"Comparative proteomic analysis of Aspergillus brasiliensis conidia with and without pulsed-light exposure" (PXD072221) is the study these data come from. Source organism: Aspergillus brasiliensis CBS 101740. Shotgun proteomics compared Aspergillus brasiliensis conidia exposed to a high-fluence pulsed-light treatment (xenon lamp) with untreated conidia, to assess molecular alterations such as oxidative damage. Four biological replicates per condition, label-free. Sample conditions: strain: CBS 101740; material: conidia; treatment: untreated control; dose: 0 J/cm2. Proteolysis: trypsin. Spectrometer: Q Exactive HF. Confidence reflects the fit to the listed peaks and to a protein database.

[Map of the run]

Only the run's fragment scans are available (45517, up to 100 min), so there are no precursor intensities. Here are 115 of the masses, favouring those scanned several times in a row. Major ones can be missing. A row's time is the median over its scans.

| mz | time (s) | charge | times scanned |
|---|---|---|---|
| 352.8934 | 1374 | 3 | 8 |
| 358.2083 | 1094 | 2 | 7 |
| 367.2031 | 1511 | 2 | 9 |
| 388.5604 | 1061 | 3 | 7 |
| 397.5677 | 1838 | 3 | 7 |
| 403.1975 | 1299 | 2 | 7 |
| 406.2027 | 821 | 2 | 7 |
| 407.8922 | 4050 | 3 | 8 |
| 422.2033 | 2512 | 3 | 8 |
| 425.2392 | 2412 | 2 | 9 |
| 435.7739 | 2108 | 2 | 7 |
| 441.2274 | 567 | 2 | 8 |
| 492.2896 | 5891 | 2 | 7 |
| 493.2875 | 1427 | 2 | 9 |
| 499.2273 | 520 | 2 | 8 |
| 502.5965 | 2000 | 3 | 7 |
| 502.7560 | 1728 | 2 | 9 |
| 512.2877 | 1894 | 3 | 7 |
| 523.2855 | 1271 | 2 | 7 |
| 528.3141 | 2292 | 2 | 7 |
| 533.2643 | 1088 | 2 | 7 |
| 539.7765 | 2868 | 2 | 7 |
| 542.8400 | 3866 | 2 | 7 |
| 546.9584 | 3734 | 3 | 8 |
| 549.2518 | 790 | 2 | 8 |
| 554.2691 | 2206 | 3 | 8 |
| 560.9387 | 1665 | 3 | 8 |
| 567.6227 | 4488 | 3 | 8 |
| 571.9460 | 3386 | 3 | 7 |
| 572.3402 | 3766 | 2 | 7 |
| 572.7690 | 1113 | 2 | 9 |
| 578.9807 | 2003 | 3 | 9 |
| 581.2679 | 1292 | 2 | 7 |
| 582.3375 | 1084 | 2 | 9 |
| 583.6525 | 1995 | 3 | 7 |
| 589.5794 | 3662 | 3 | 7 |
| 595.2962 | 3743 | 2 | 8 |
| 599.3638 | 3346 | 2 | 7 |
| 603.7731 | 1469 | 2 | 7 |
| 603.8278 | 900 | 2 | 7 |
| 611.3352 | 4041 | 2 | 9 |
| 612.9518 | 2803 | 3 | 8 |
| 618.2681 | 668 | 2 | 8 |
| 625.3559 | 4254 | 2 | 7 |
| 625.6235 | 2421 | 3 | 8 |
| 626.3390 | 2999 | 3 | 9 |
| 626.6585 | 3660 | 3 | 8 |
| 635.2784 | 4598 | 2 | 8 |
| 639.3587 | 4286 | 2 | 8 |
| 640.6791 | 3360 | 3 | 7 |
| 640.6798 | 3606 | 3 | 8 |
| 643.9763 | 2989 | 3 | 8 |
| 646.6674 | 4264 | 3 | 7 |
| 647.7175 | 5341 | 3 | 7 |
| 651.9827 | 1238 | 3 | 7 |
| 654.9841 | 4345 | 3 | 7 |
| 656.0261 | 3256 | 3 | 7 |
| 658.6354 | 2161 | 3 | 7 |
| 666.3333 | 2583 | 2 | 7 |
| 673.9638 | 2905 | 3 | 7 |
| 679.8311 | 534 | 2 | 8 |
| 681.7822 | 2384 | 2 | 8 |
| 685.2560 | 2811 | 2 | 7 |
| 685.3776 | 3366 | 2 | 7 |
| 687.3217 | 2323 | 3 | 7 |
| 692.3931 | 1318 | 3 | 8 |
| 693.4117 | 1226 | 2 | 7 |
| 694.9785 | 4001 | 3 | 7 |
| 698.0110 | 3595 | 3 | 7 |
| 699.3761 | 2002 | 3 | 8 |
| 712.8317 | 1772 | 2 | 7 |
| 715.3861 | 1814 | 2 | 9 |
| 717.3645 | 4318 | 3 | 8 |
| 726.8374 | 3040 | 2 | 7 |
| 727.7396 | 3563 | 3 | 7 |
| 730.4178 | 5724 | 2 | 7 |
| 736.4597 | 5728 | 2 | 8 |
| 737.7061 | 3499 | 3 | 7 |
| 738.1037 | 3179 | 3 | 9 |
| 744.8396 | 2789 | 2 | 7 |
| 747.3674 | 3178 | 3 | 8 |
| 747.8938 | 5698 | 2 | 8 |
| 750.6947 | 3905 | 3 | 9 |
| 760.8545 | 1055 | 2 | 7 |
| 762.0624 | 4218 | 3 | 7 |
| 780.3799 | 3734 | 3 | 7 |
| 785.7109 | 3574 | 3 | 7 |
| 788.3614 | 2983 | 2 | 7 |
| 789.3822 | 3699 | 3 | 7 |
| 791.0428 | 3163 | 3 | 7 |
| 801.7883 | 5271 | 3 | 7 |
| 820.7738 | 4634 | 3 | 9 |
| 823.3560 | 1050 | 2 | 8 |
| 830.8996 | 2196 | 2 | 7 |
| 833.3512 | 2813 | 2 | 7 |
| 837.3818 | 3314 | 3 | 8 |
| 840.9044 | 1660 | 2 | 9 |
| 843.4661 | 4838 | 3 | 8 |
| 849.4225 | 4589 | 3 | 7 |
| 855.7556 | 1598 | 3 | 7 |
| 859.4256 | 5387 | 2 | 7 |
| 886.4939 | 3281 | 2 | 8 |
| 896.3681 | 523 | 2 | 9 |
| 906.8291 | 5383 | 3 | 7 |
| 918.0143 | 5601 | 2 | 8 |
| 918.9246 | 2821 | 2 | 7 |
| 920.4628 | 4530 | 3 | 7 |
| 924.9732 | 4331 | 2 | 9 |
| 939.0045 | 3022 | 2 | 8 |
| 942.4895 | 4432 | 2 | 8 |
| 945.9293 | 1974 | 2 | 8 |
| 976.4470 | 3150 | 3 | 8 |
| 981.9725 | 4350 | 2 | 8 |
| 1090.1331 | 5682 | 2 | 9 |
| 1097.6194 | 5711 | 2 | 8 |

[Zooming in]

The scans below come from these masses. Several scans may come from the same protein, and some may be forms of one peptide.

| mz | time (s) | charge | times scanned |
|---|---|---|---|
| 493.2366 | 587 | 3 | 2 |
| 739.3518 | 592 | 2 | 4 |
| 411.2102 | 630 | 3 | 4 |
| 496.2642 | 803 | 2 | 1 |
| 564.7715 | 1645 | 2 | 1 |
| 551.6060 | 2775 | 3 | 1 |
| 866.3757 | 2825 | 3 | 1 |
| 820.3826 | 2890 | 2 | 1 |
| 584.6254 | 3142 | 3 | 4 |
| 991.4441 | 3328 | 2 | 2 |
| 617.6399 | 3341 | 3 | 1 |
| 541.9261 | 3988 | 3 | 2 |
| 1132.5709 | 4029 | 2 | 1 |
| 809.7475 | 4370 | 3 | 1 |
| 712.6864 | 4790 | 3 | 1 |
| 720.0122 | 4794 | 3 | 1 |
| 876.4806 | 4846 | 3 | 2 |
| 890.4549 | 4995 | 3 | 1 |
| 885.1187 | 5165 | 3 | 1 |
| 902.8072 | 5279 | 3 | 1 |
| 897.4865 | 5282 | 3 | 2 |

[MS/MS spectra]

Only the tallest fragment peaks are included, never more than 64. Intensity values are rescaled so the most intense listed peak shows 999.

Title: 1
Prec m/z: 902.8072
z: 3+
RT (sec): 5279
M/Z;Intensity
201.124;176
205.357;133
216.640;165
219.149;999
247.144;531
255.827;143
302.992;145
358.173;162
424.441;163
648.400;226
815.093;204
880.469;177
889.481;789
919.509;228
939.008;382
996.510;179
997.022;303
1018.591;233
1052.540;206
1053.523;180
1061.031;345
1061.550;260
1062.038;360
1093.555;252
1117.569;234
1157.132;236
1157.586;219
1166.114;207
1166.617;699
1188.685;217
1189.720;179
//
Assignment: unassigned

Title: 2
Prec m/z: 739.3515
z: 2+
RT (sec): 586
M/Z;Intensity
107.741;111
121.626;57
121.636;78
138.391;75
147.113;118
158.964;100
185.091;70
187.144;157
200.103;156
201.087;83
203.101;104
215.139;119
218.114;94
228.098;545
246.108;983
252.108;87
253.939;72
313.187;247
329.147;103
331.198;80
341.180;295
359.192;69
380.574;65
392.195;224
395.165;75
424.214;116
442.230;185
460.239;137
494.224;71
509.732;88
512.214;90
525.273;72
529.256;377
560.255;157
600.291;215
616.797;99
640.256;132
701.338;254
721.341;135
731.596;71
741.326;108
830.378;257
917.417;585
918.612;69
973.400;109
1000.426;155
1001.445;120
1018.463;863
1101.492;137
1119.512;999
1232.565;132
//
Assignment: SGTLTTSETAHNMK (firm, 99%)
Protein: Elongation factor 2 (ASPBRDRAFT_400991, A0A1L9UWY7)
Assignments: 147.11 = y1; 185.09 = internal-TT-H2O; 187.14 = internal-TL-CO; 203.10 = internal-TT; 215.14 = internal-TL; 218.11 = a3; 228.10 = b3-H2O; 246.11 = b3; 252.11 = internal-HN; 331.20 = a4; 341.18 = b4-H2O; 359.19 = b4; 392.20 = y3; 442.23 = b5-H2O; 460.24 = b5; 509.73 = y9++; 529.26 = y4; 560.26 = y10++; 600.29 = y5; 616.80 = y11++; 701.34 = y6; 830.38 = y7; 917.42 = y8; 1001.45 = y9-NH3; 1018.46 = y9; 1101.49 = y10-H2O; 1119.51 = y10

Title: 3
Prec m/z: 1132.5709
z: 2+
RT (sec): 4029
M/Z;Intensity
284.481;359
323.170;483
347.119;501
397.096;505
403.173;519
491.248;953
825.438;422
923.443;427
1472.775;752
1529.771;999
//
Assignment: KIWC(+57.02)FGPDTTGANLLVDQTK (tentative, 60%)
Protein: Elongation factor 2 (ASPBRDRAFT_400991, A0A1L9UWY7), if the peptide is right
Assignments: 347.12 = internal-WC(+57.02); 491.25 = y4; 1472.78 = y14; 1529.77 = y15

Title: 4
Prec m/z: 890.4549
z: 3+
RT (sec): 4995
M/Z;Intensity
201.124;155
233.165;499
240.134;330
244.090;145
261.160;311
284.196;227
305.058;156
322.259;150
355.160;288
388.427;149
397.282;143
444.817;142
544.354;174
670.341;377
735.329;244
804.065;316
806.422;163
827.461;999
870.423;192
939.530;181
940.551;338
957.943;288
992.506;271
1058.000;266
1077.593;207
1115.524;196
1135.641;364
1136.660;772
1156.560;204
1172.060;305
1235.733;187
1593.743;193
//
Assignment: FLPAADAMLEM(+15.99)IC(+57.02)IHLPSPVTAQK (tentative, 55%) or FLPAADAM(+15.99)LEMIC(+57.02)IHLPSPVTAQK (speculative, 30%)
These differ only in where the modification sits.
Protein: Elongation factor 2 (ASPBRDRAFT_400991, A0A1L9UWY7)
Assignments under the best match: 233.17 = a2; 240.13 = internal-PAA; 261.16 = b2; 355.16 = internal-PAAD; 827.46 = y8; 940.55 = y9; 992.51 = y17++; 1077.59 = y10; 1156.56 = y21++

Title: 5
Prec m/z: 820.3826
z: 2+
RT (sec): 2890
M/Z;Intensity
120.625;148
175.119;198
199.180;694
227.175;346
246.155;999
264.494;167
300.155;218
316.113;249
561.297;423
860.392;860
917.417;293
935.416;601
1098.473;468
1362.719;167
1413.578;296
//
Assignment: LLADEYGW(+15.99)DVTDAR (tentative, 40%)
Protein: Elongation factor 2 (ASPBRDRAFT_400991, A0A1L9UWY7), if the peptide is right
Assignments: 175.12 = y1; 199.18 = a2; 227.18 = b2; 246.16 = y2; 300.16 = internal-LAD; 316.11 = internal-ADE; 561.30 = y5; 860.39 = y7-H2O; 917.42 = y8-H2O; 935.42 = y8; 1098.47 = y9; 1413.58 = y12

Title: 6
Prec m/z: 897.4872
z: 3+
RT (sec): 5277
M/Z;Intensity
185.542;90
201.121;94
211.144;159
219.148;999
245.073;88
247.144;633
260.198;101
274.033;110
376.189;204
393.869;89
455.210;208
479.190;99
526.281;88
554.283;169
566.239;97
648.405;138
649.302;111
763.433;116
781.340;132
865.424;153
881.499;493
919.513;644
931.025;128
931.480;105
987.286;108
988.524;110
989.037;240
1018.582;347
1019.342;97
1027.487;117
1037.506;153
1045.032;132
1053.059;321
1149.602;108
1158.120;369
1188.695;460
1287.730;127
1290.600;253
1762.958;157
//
Assignment: none found

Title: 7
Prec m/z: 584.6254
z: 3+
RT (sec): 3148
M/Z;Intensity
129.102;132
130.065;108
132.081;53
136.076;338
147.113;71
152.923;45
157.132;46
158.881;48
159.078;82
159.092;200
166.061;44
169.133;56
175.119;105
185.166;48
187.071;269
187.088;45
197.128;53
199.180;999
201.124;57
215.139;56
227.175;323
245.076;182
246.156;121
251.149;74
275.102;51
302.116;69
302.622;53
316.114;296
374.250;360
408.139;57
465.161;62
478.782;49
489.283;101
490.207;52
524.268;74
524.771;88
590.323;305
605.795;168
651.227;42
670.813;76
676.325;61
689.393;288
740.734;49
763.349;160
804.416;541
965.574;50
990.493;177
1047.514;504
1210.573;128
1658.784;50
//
Assignment: LLADEYGWDVTDARK (firm, 99%)
Protein: Elongation factor 2 (ASPBRDRAFT_400991, A0A1L9UWY7)
Assignments: 129.10 = y1-H2O; 136.08 = imm Y; 147.11 = y1; 159.08 = internal-AD-CO; 159.09 = imm W; 187.07 = internal-AD; 199.18 = a2; 201.12 = internal-VT; 227.18 = b2; 245.08 = internal-DE; 316.11 = internal-ADE; 374.25 = y3; 408.14 = internal-DEY; 465.16 = internal-DEYG; 489.28 = y4; 524.27 = y9++; 524.77 = y9++ iso1; 590.32 = y5; 605.80 = y10++; 689.39 = y6; 763.35 = y13++; 804.42 = y7; 990.49 = y8; 1047.51 = y9; 1210.57 = y10

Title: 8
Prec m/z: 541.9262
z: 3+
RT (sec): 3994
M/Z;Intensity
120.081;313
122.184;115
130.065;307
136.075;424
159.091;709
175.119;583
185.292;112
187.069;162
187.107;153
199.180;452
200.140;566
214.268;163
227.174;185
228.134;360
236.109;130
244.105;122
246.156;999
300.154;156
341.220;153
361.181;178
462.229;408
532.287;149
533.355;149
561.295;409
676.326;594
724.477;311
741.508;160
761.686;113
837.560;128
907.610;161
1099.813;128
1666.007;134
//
Compared with scan 7, the neutral mass is about 128.10 Da lighter. Shared peaks include scan 7's b2. Shifted by that mass: scan 7's y3 to 246.16 (y2 here), y4 to 361.18 (y3 here), y5 to 462.23 (y4 here), y6 to 561.30 (y5 here), y7 to 676.33 (y6 here).
Assignment: LLADEYGWDVTDAR (firm, 99%)
Protein: Elongation factor 2 (ASPBRDRAFT_400991, A0A1L9UWY7)
Assignments: 136.08 = imm Y; 159.09 = imm W; 175.12 = y1; 187.07 = internal-AD; 199.18 = a2; 227.17 = b2; 244.11 = internal-GW; 246.16 = y2; 300.15 = internal-LAD; 361.18 = y3; 462.23 = y4; 561.30 = y5; 676.33 = y6

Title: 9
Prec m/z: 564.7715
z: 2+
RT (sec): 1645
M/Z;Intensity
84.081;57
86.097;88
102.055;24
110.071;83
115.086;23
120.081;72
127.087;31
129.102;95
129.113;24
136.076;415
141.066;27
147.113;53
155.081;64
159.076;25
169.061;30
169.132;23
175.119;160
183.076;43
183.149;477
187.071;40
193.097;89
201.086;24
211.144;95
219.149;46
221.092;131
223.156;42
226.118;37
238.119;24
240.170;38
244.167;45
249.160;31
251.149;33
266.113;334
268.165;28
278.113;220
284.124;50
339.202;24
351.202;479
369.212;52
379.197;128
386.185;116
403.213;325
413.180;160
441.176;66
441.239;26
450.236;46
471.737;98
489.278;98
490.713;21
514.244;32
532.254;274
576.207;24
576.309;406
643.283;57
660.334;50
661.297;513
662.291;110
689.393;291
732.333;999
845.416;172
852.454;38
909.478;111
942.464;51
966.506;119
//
Assignment: EGPIAEEPMR (firm, 99%)
Protein: Elongation factor 2 (ASPBRDRAFT_400991, A0A1L9UWY7)
Assignments: 86.10 = imm L/I; 102.06 = a1; 127.09 = internal-GP-CO; 129.11 = imm R; 155.08 = internal-GP; 159.08 = a2; 169.06 = b2-H2O; 175.12 = y1; 183.08 = internal-AE-H2O; 183.15 = internal-PI-CO; 187.07 = b2; 201.09 = internal-AE; 211.14 = internal-PI; 266.11 = b3-H2O; 268.17 = internal-GPI; 284.12 = b3; 339.20 = internal-GPIA; 379.20 = b4-H2O; 386.19 = y3-NH3; 403.21 = y3; 450.24 = b5-H2O; 471.74 = y8++; 514.24 = y4-H2O; 532.25 = y4; 643.28 = y5-H2O; 661.30 = y5; 732.33 = y6; 845.42 = y7; 942.46 = y8

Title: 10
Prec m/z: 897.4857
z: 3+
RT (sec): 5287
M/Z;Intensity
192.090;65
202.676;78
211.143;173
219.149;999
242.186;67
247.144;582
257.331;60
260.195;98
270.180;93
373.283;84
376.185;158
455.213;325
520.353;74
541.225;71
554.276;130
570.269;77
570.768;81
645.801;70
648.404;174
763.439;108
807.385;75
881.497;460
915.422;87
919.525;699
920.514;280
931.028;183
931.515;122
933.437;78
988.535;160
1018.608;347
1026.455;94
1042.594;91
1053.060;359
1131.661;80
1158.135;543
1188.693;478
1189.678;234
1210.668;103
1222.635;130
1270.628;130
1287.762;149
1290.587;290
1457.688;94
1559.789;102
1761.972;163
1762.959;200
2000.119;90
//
Assignment: unassigned

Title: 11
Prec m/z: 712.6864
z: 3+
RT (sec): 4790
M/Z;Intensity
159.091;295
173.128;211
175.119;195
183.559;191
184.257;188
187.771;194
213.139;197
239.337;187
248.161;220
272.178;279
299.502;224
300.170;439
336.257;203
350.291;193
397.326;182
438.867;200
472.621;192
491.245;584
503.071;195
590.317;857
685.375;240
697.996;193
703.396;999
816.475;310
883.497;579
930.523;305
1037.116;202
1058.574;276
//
Assignment: IWC(+57.02)FGPDTTGANLLVDQTK (good, 90%)
Protein: Elongation factor 2 (ASPBRDRAFT_400991, A0A1L9UWY7)
Assignments: 159.09 = imm W; 248.16 = y2; 272.18 = a2; 300.17 = b2; 491.25 = y4; 590.32 = y5; 703.40 = y6; 816.48 = y7; 930.52 = y8; 1058.57 = y10

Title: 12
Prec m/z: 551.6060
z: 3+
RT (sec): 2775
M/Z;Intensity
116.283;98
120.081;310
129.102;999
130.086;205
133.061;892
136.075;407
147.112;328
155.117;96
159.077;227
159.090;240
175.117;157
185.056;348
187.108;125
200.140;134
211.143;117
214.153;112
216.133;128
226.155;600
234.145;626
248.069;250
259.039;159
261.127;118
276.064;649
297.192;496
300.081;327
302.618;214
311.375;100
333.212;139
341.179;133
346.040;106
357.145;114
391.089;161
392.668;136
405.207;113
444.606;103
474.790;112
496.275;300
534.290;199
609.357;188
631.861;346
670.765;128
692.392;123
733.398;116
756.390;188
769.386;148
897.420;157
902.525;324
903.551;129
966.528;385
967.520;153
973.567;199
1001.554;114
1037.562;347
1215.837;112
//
Assignment: DC(+57.02)DPKAPLM(+15.99)LYVSK (firm, 99%)
Protein: Elongation factor 2 (ASPBRDRAFT_400991, A0A1L9UWY7)
Assignments: 129.10 = y1-H2O; 130.09 = y1-NH3; 136.08 = imm Y; 147.11 = y1; 216.13 = y2-H2O; 234.15 = y2; 248.07 = a2; 276.06 = b2; 297.19 = internal-PKA; 333.21 = y3; 341.18 = internal-DPK; 391.09 = b3; 392.67 = b7++; 496.28 = y4; 609.36 = y5; 631.86 = y11++; 692.39 = y6-CH4SO; 756.39 = y6; 769.39 = y13++; 897.42 = b8; 902.53 = y8-CH4SO; 966.53 = y8; 973.57 = y9-CH4SO; 1037.56 = y9

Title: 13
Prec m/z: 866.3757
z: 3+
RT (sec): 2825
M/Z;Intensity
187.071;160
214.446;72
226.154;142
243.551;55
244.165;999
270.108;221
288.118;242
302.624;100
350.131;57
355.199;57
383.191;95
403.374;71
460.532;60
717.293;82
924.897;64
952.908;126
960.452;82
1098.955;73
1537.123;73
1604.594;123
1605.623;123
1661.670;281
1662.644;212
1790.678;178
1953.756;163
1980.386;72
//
Assignment: GETLYEGPTDDDC(+57.02)AIGIRDC(+57.02)DPK (good, 90%)
Protein: Elongation factor 2 (ASPBRDRAFT_400991, A0A1L9UWY7)
Assignments: 187.07 = b2; 226.15 = y2-H2O; 244.17 = y2; 270.11 = b3-H2O; 288.12 = b3; 383.19 = b4-H2O; 952.91 = y17++; 960.45 = y8; 1098.96 = y19++

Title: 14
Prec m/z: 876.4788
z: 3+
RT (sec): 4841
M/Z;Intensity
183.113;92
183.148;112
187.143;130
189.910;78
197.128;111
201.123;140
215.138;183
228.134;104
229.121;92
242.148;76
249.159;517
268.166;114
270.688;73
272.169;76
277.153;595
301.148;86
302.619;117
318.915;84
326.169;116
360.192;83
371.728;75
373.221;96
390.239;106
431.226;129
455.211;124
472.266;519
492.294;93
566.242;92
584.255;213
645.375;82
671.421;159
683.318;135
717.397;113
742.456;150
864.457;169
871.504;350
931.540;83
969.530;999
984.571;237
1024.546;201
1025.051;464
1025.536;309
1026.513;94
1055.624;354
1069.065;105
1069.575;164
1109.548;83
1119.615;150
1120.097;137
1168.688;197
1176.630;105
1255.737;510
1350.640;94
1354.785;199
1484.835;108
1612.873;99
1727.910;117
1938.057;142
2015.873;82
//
Assignment: LYLTAQPLDEEVSLAIEAGKITPR (firm, 99%)
Protein: Elongation factor 2 (ASPBRDRAFT_400991, A0A1L9UWY7)
Assignments: 183.11 = internal-SL-H2O; 187.14 = internal-LT-CO; 197.13 = internal-LT-H2O; 201.12 = internal-SL; 215.14 = internal-LT; 249.16 = a2; 272.17 = y2; 277.15 = b2; 301.15 = internal-TAQ; 326.17 = internal-PLD; 371.73 = y7++; 373.22 = y3; 390.24 = b3; 455.21 = internal-PLDE; 584.26 = internal-PLDEE; 671.42 = y6; 683.32 = internal-PLDEEV; 742.46 = y7; 864.46 = y16++; 871.50 = y8; 969.53 = y18++; 984.57 = y9; 1024.55 = y19-H2O++; 1025.05 = y19-NH3++; 1055.62 = y10; 1069.07 = y20++; 1069.58 = y20++ iso1; 1119.62 = y21++; 1168.69 = y11; 1255.74 = y12; 1354.79 = y13; 1612.87 = y15; 1727.91 = y16; 1938.06 = y18

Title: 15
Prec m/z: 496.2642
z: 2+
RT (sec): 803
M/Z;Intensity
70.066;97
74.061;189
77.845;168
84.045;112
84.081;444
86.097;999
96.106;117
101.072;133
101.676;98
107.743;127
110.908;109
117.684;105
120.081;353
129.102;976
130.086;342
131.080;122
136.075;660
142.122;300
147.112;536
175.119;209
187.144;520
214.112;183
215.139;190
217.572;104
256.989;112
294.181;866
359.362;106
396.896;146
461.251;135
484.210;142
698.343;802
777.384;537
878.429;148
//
Assignment: ITPRDDFK (good, 95%)
Protein: Elongation factor 2 (ASPBRDRAFT_400991, A0A1L9UWY7)
Assignments: 70.07 = imm P; 74.06 = imm T; 84.08 = imm K-NH3; 86.10 = imm L/I; 120.08 = imm F; 129.10 = y1-H2O; 130.09 = y1-NH3; 147.11 = y1; 187.14 = a2; 215.14 = b2; 294.18 = y2; 484.21 = internal-PRDD; 698.34 = b6; 777.38 = y6; 878.43 = y7

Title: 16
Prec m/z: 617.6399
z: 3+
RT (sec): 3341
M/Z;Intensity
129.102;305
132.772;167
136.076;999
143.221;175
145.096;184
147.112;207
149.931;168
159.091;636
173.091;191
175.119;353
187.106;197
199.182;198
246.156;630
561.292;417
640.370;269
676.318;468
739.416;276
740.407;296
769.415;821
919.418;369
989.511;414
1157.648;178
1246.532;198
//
Relative to scan 8, the neutral mass is about 227.14 Da heavier. The peaks in common include that scan's y1, y2, y5 and y6.
Assignment: ARLLADEYGWDVTDAR (firm, 99%)
Protein: Elongation factor 2 (ASPBRDRAFT_400991, A0A1L9UWY7)
Assignments: 136.08 = imm Y; 159.09 = imm W; 175.12 = y1; 246.16 = y2; 561.29 = y5; 640.37 = b6; 676.32 = y6; 769.42 = b7; 919.42 = y8; 989.51 = b9

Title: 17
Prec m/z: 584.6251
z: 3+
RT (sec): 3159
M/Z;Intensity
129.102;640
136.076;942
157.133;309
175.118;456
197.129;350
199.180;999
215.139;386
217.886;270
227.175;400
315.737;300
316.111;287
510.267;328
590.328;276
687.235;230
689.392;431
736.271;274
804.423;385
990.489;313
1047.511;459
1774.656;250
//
Same precursor as scan 7 and at about the same time. Recurring here: scan 7's b2, y5, y6, y7, y8 and y9.
Assignment: LLADEYGWDVTDARK (good, 90%)
Protein: Elongation factor 2 (ASPBRDRAFT_400991, A0A1L9UWY7)
Assignments: 129.10 = y1-H2O; 136.08 = imm Y; 199.18 = a2; 227.18 = b2; 316.11 = internal-ADE; 590.33 = y5; 689.39 = y6; 804.42 = y7; 990.49 = y8; 1047.51 = y9

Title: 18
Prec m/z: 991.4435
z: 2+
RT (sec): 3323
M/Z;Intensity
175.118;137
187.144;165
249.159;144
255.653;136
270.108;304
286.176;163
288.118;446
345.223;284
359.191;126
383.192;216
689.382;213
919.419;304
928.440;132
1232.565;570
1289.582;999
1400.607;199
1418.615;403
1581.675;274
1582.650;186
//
Assignment: GETLYEGPTDDDC(+57.02)AIGIR (firm, 99%)
Protein: Elongation factor 2 (ASPBRDRAFT_400991, A0A1L9UWY7)
Assignments: 175.12 = y1; 270.11 = b3-H2O; 288.12 = b3; 345.22 = y3; 383.19 = b4-H2O; 689.38 = y6; 919.42 = y8; 1232.57 = y11; 1289.58 = y12; 1400.61 = y13-H2O; 1418.62 = y13; 1581.68 = y14

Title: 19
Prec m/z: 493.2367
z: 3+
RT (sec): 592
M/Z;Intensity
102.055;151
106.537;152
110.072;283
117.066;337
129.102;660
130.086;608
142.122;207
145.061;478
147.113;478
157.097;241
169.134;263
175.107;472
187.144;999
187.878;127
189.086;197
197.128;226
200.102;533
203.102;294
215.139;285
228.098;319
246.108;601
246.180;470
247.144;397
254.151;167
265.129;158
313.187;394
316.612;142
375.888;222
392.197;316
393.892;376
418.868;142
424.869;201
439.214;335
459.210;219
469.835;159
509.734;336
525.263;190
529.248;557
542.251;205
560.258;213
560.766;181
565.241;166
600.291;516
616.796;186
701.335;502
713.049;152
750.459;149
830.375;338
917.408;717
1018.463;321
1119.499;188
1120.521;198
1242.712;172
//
The same neutral mass as scan 2, at another charge and at about the same time. The peaks in common include that scan's y6, y7, y8, y9, y9++, y10, y10++ and y11++.
Assignment: SGTLTTSETAHNMK (firm, 99%)
Protein: Elongation factor 2 (ASPBRDRAFT_400991, A0A1L9UWY7)
Assignments: 102.06 = imm E; 110.07 = imm H; 117.07 = a2; 129.10 = y1-H2O; 130.09 = y1-NH3; 145.06 = b2; 147.11 = y1; 175.11 = internal-TT-CO; 187.14 = internal-TL-CO; 189.09 = internal-TS; 197.13 = internal-TL-H2O; 203.10 = internal-TT; 215.14 = internal-TL; 228.10 = b3-H2O; 246.11 = b3; 265.13 = y4++; 392.20 = y3; 459.21 = y8++; 509.73 = y9++; 529.25 = y4; 560.26 = y10++; 600.29 = y5; 616.80 = y11++; 701.34 = y6; 830.38 = y7; 917.41 = y8; 1018.46 = y9; 1119.50 = y10

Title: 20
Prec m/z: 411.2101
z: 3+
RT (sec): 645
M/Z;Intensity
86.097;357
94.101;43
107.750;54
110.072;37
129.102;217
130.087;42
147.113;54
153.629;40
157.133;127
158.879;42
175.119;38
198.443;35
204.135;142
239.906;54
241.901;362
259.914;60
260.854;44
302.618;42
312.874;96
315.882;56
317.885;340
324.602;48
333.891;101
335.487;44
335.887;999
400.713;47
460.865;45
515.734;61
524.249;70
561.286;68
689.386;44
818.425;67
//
Assignment: LANDEKDLEGK (firm, 99%)
Protein: Elongation factor 2 (ASPBRDRAFT_400991, A0A1L9UWY7)
Assignments: 86.10 = imm L/I; 129.10 = y1-H2O; 130.09 = y1-NH3; 147.11 = y1; 157.13 = a2; 204.14 = y2; 400.71 = y7-H2O++; 515.73 = y9-NH3++; 524.25 = y9++; 561.29 = y5; 689.39 = y6; 818.43 = y7

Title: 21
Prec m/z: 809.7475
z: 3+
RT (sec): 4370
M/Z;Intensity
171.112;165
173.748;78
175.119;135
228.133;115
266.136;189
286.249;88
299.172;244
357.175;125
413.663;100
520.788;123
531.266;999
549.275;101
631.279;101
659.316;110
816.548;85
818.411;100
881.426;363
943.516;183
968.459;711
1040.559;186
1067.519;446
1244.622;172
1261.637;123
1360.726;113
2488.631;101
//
Assignment: AVQYLNEIKDSVVSGFQW(+15.99)ATR (tentative, 40%)
Protein: Elongation factor 2 (ASPBRDRAFT_400991, A0A1L9UWY7), if the peptide is right
Assignments: 171.11 = b2; 175.12 = y1; 228.13 = internal-VQ; 266.14 = y4-H2O++; 299.17 = b3; 357.18 = internal-LNE; 531.27 = y4-H2O; 549.28 = y4; 659.32 = y5-H2O; 818.41 = b7; 881.43 = y7; 968.46 = y8; 1067.52 = y9; 1244.62 = b11-NH3; 1261.64 = b11; 1360.73 = b12

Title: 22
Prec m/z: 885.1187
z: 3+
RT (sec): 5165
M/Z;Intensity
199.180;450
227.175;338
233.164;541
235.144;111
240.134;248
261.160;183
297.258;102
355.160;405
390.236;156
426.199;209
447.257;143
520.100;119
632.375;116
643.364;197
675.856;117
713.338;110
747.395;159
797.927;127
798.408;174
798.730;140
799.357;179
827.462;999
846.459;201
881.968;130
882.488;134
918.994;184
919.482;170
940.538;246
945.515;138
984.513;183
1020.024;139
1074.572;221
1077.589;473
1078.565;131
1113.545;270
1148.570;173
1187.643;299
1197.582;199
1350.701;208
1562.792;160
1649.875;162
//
Assignment: FLPAADAMLEMIC(+57.02)IHLPSPVTAQK (good, 90%)
Protein: Elongation factor 2 (ASPBRDRAFT_400991, A0A1L9UWY7)
Assignments: 233.16 = a2; 240.13 = internal-PAA; 261.16 = b2; 355.16 = internal-PAAD; 426.20 = internal-PAADA; 447.26 = y4; 675.86 = y12++; 797.93 = y14++; 798.41 = y22+++; 827.46 = y8; 918.99 = y16++; 940.54 = y9; 984.51 = y17++; 1020.02 = y18++; 1077.59 = y10; 1148.57 = y21++; 1350.70 = y12
Probably mixed in: LIYVDDGILSFEVLEVVDDKTIR (3+), giving 227.18 = b2; 390.24 = b3; 632.38 = y5; 747.40 = y6; 1074.57 = y9; 1649.88 = y14

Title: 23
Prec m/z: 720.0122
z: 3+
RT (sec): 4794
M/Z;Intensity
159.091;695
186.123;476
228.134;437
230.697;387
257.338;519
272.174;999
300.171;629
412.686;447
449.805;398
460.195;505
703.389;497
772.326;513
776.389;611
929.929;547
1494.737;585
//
Assignment: IWC(+57.02)FGPDTTGANLLVDQTK + a sodium ion in place of a proton (+21.982 Da) (site open) (tentative, 40%)
Protein: Elongation factor 2 (ASPBRDRAFT_400991, A0A1L9UWY7), if the peptide is right
Assignments: 159.09 = imm W; 228.13 = internal-NL; 272.17 = a2; 300.17 = b2; 460.20 = b3; 703.39 = y6; 776.39 = y15++; 929.93 = y17++; 1494.74 = y14

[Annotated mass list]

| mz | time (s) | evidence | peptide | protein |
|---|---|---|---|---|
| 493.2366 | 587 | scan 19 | SGTLTTSETAHNMK | Elongation factor 2 (A0A1L9UWY7) |
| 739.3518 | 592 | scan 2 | SGTLTTSETAHNMK | Elongation factor 2 (A0A1L9UWY7) |
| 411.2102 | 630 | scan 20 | LANDEKDLEGK | Elongation factor 2 (A0A1L9UWY7) |
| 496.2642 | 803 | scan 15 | ITPRDDFK | Elongation factor 2 (A0A1L9UWY7) |
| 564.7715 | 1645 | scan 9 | EGPIAEEPMR | Elongation factor 2 (A0A1L9UWY7) |
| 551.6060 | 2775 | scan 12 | DC(+57.02)DPKAPLM(+15.99)LYVSK | Elongation factor 2 (A0A1L9UWY7) |
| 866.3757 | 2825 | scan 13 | GETLYEGPTDDDC(+57.02)AIGIRDC(+57.02)DPK | Elongation factor 2 (A0A1L9UWY7) |
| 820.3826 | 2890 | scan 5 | LLADEYGW(+15.99)DVTDAR (only a guess) | Elongation factor 2 (A0A1L9UWY7), if the peptide is right |
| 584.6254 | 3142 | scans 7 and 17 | LLADEYGWDVTDARK | Elongation factor 2 (A0A1L9UWY7) |
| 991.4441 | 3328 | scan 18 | GETLYEGPTDDDC(+57.02)AIGIR | Elongation factor 2 (A0A1L9UWY7) |
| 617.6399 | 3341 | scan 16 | ARLLADEYGWDVTDAR | Elongation factor 2 (A0A1L9UWY7) |
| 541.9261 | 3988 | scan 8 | LLADEYGWDVTDAR | Elongation factor 2 (A0A1L9UWY7) |
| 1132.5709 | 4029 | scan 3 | KIWC(+57.02)FGPDTTGANLLVDQTK (uncertain) | Elongation factor 2 (A0A1L9UWY7), if the peptide is right |
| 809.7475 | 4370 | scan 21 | AVQYLNEIKDSVVSGFQW(+15.99)ATR (only a guess) | Elongation factor 2 (A0A1L9UWY7), if the peptide is right |
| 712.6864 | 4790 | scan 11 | IWC(+57.02)FGPDTTGANLLVDQTK | Elongation factor 2 (A0A1L9UWY7) |
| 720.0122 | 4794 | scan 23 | IWC(+57.02)FGPDTTGANLLVDQTK and a sodium ion in place of a proton (+21.982 Da), position not fixed by the fragments (only a guess) | Elongation factor 2 (A0A1L9UWY7), if the peptide is right |
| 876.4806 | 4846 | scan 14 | LYLTAQPLDEEVSLAIEAGKITPR | Elongation factor 2 (A0A1L9UWY7) |
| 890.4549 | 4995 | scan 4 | FLPAADAMLEM(+15.99)IC(+57.02)IHLPSPVTAQK (site uncertain) | Elongation factor 2 (A0A1L9UWY7) |
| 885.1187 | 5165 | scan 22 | FLPAADAMLEMIC(+57.02)IHLPSPVTAQK | Elongation factor 2 (A0A1L9UWY7) |
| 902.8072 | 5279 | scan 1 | unknown | - |
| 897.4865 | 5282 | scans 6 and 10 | unknown | - |

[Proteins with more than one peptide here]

- Scans 2, 4, 7, 8, 9, 11, 12, 13, 14, 15, 16, 17, 18, 19, 20 and 22: 13 peptides of Elongation factor 2 (ASPBRDRAFT_400991, A0A1L9UWY7). These scans cover residues 296-306, 316-339, 342-373, 455-468, 575-602, 605-640 and 662-671 of its 832 residues. Scans 3, 5, 21 and 23 may belong here too.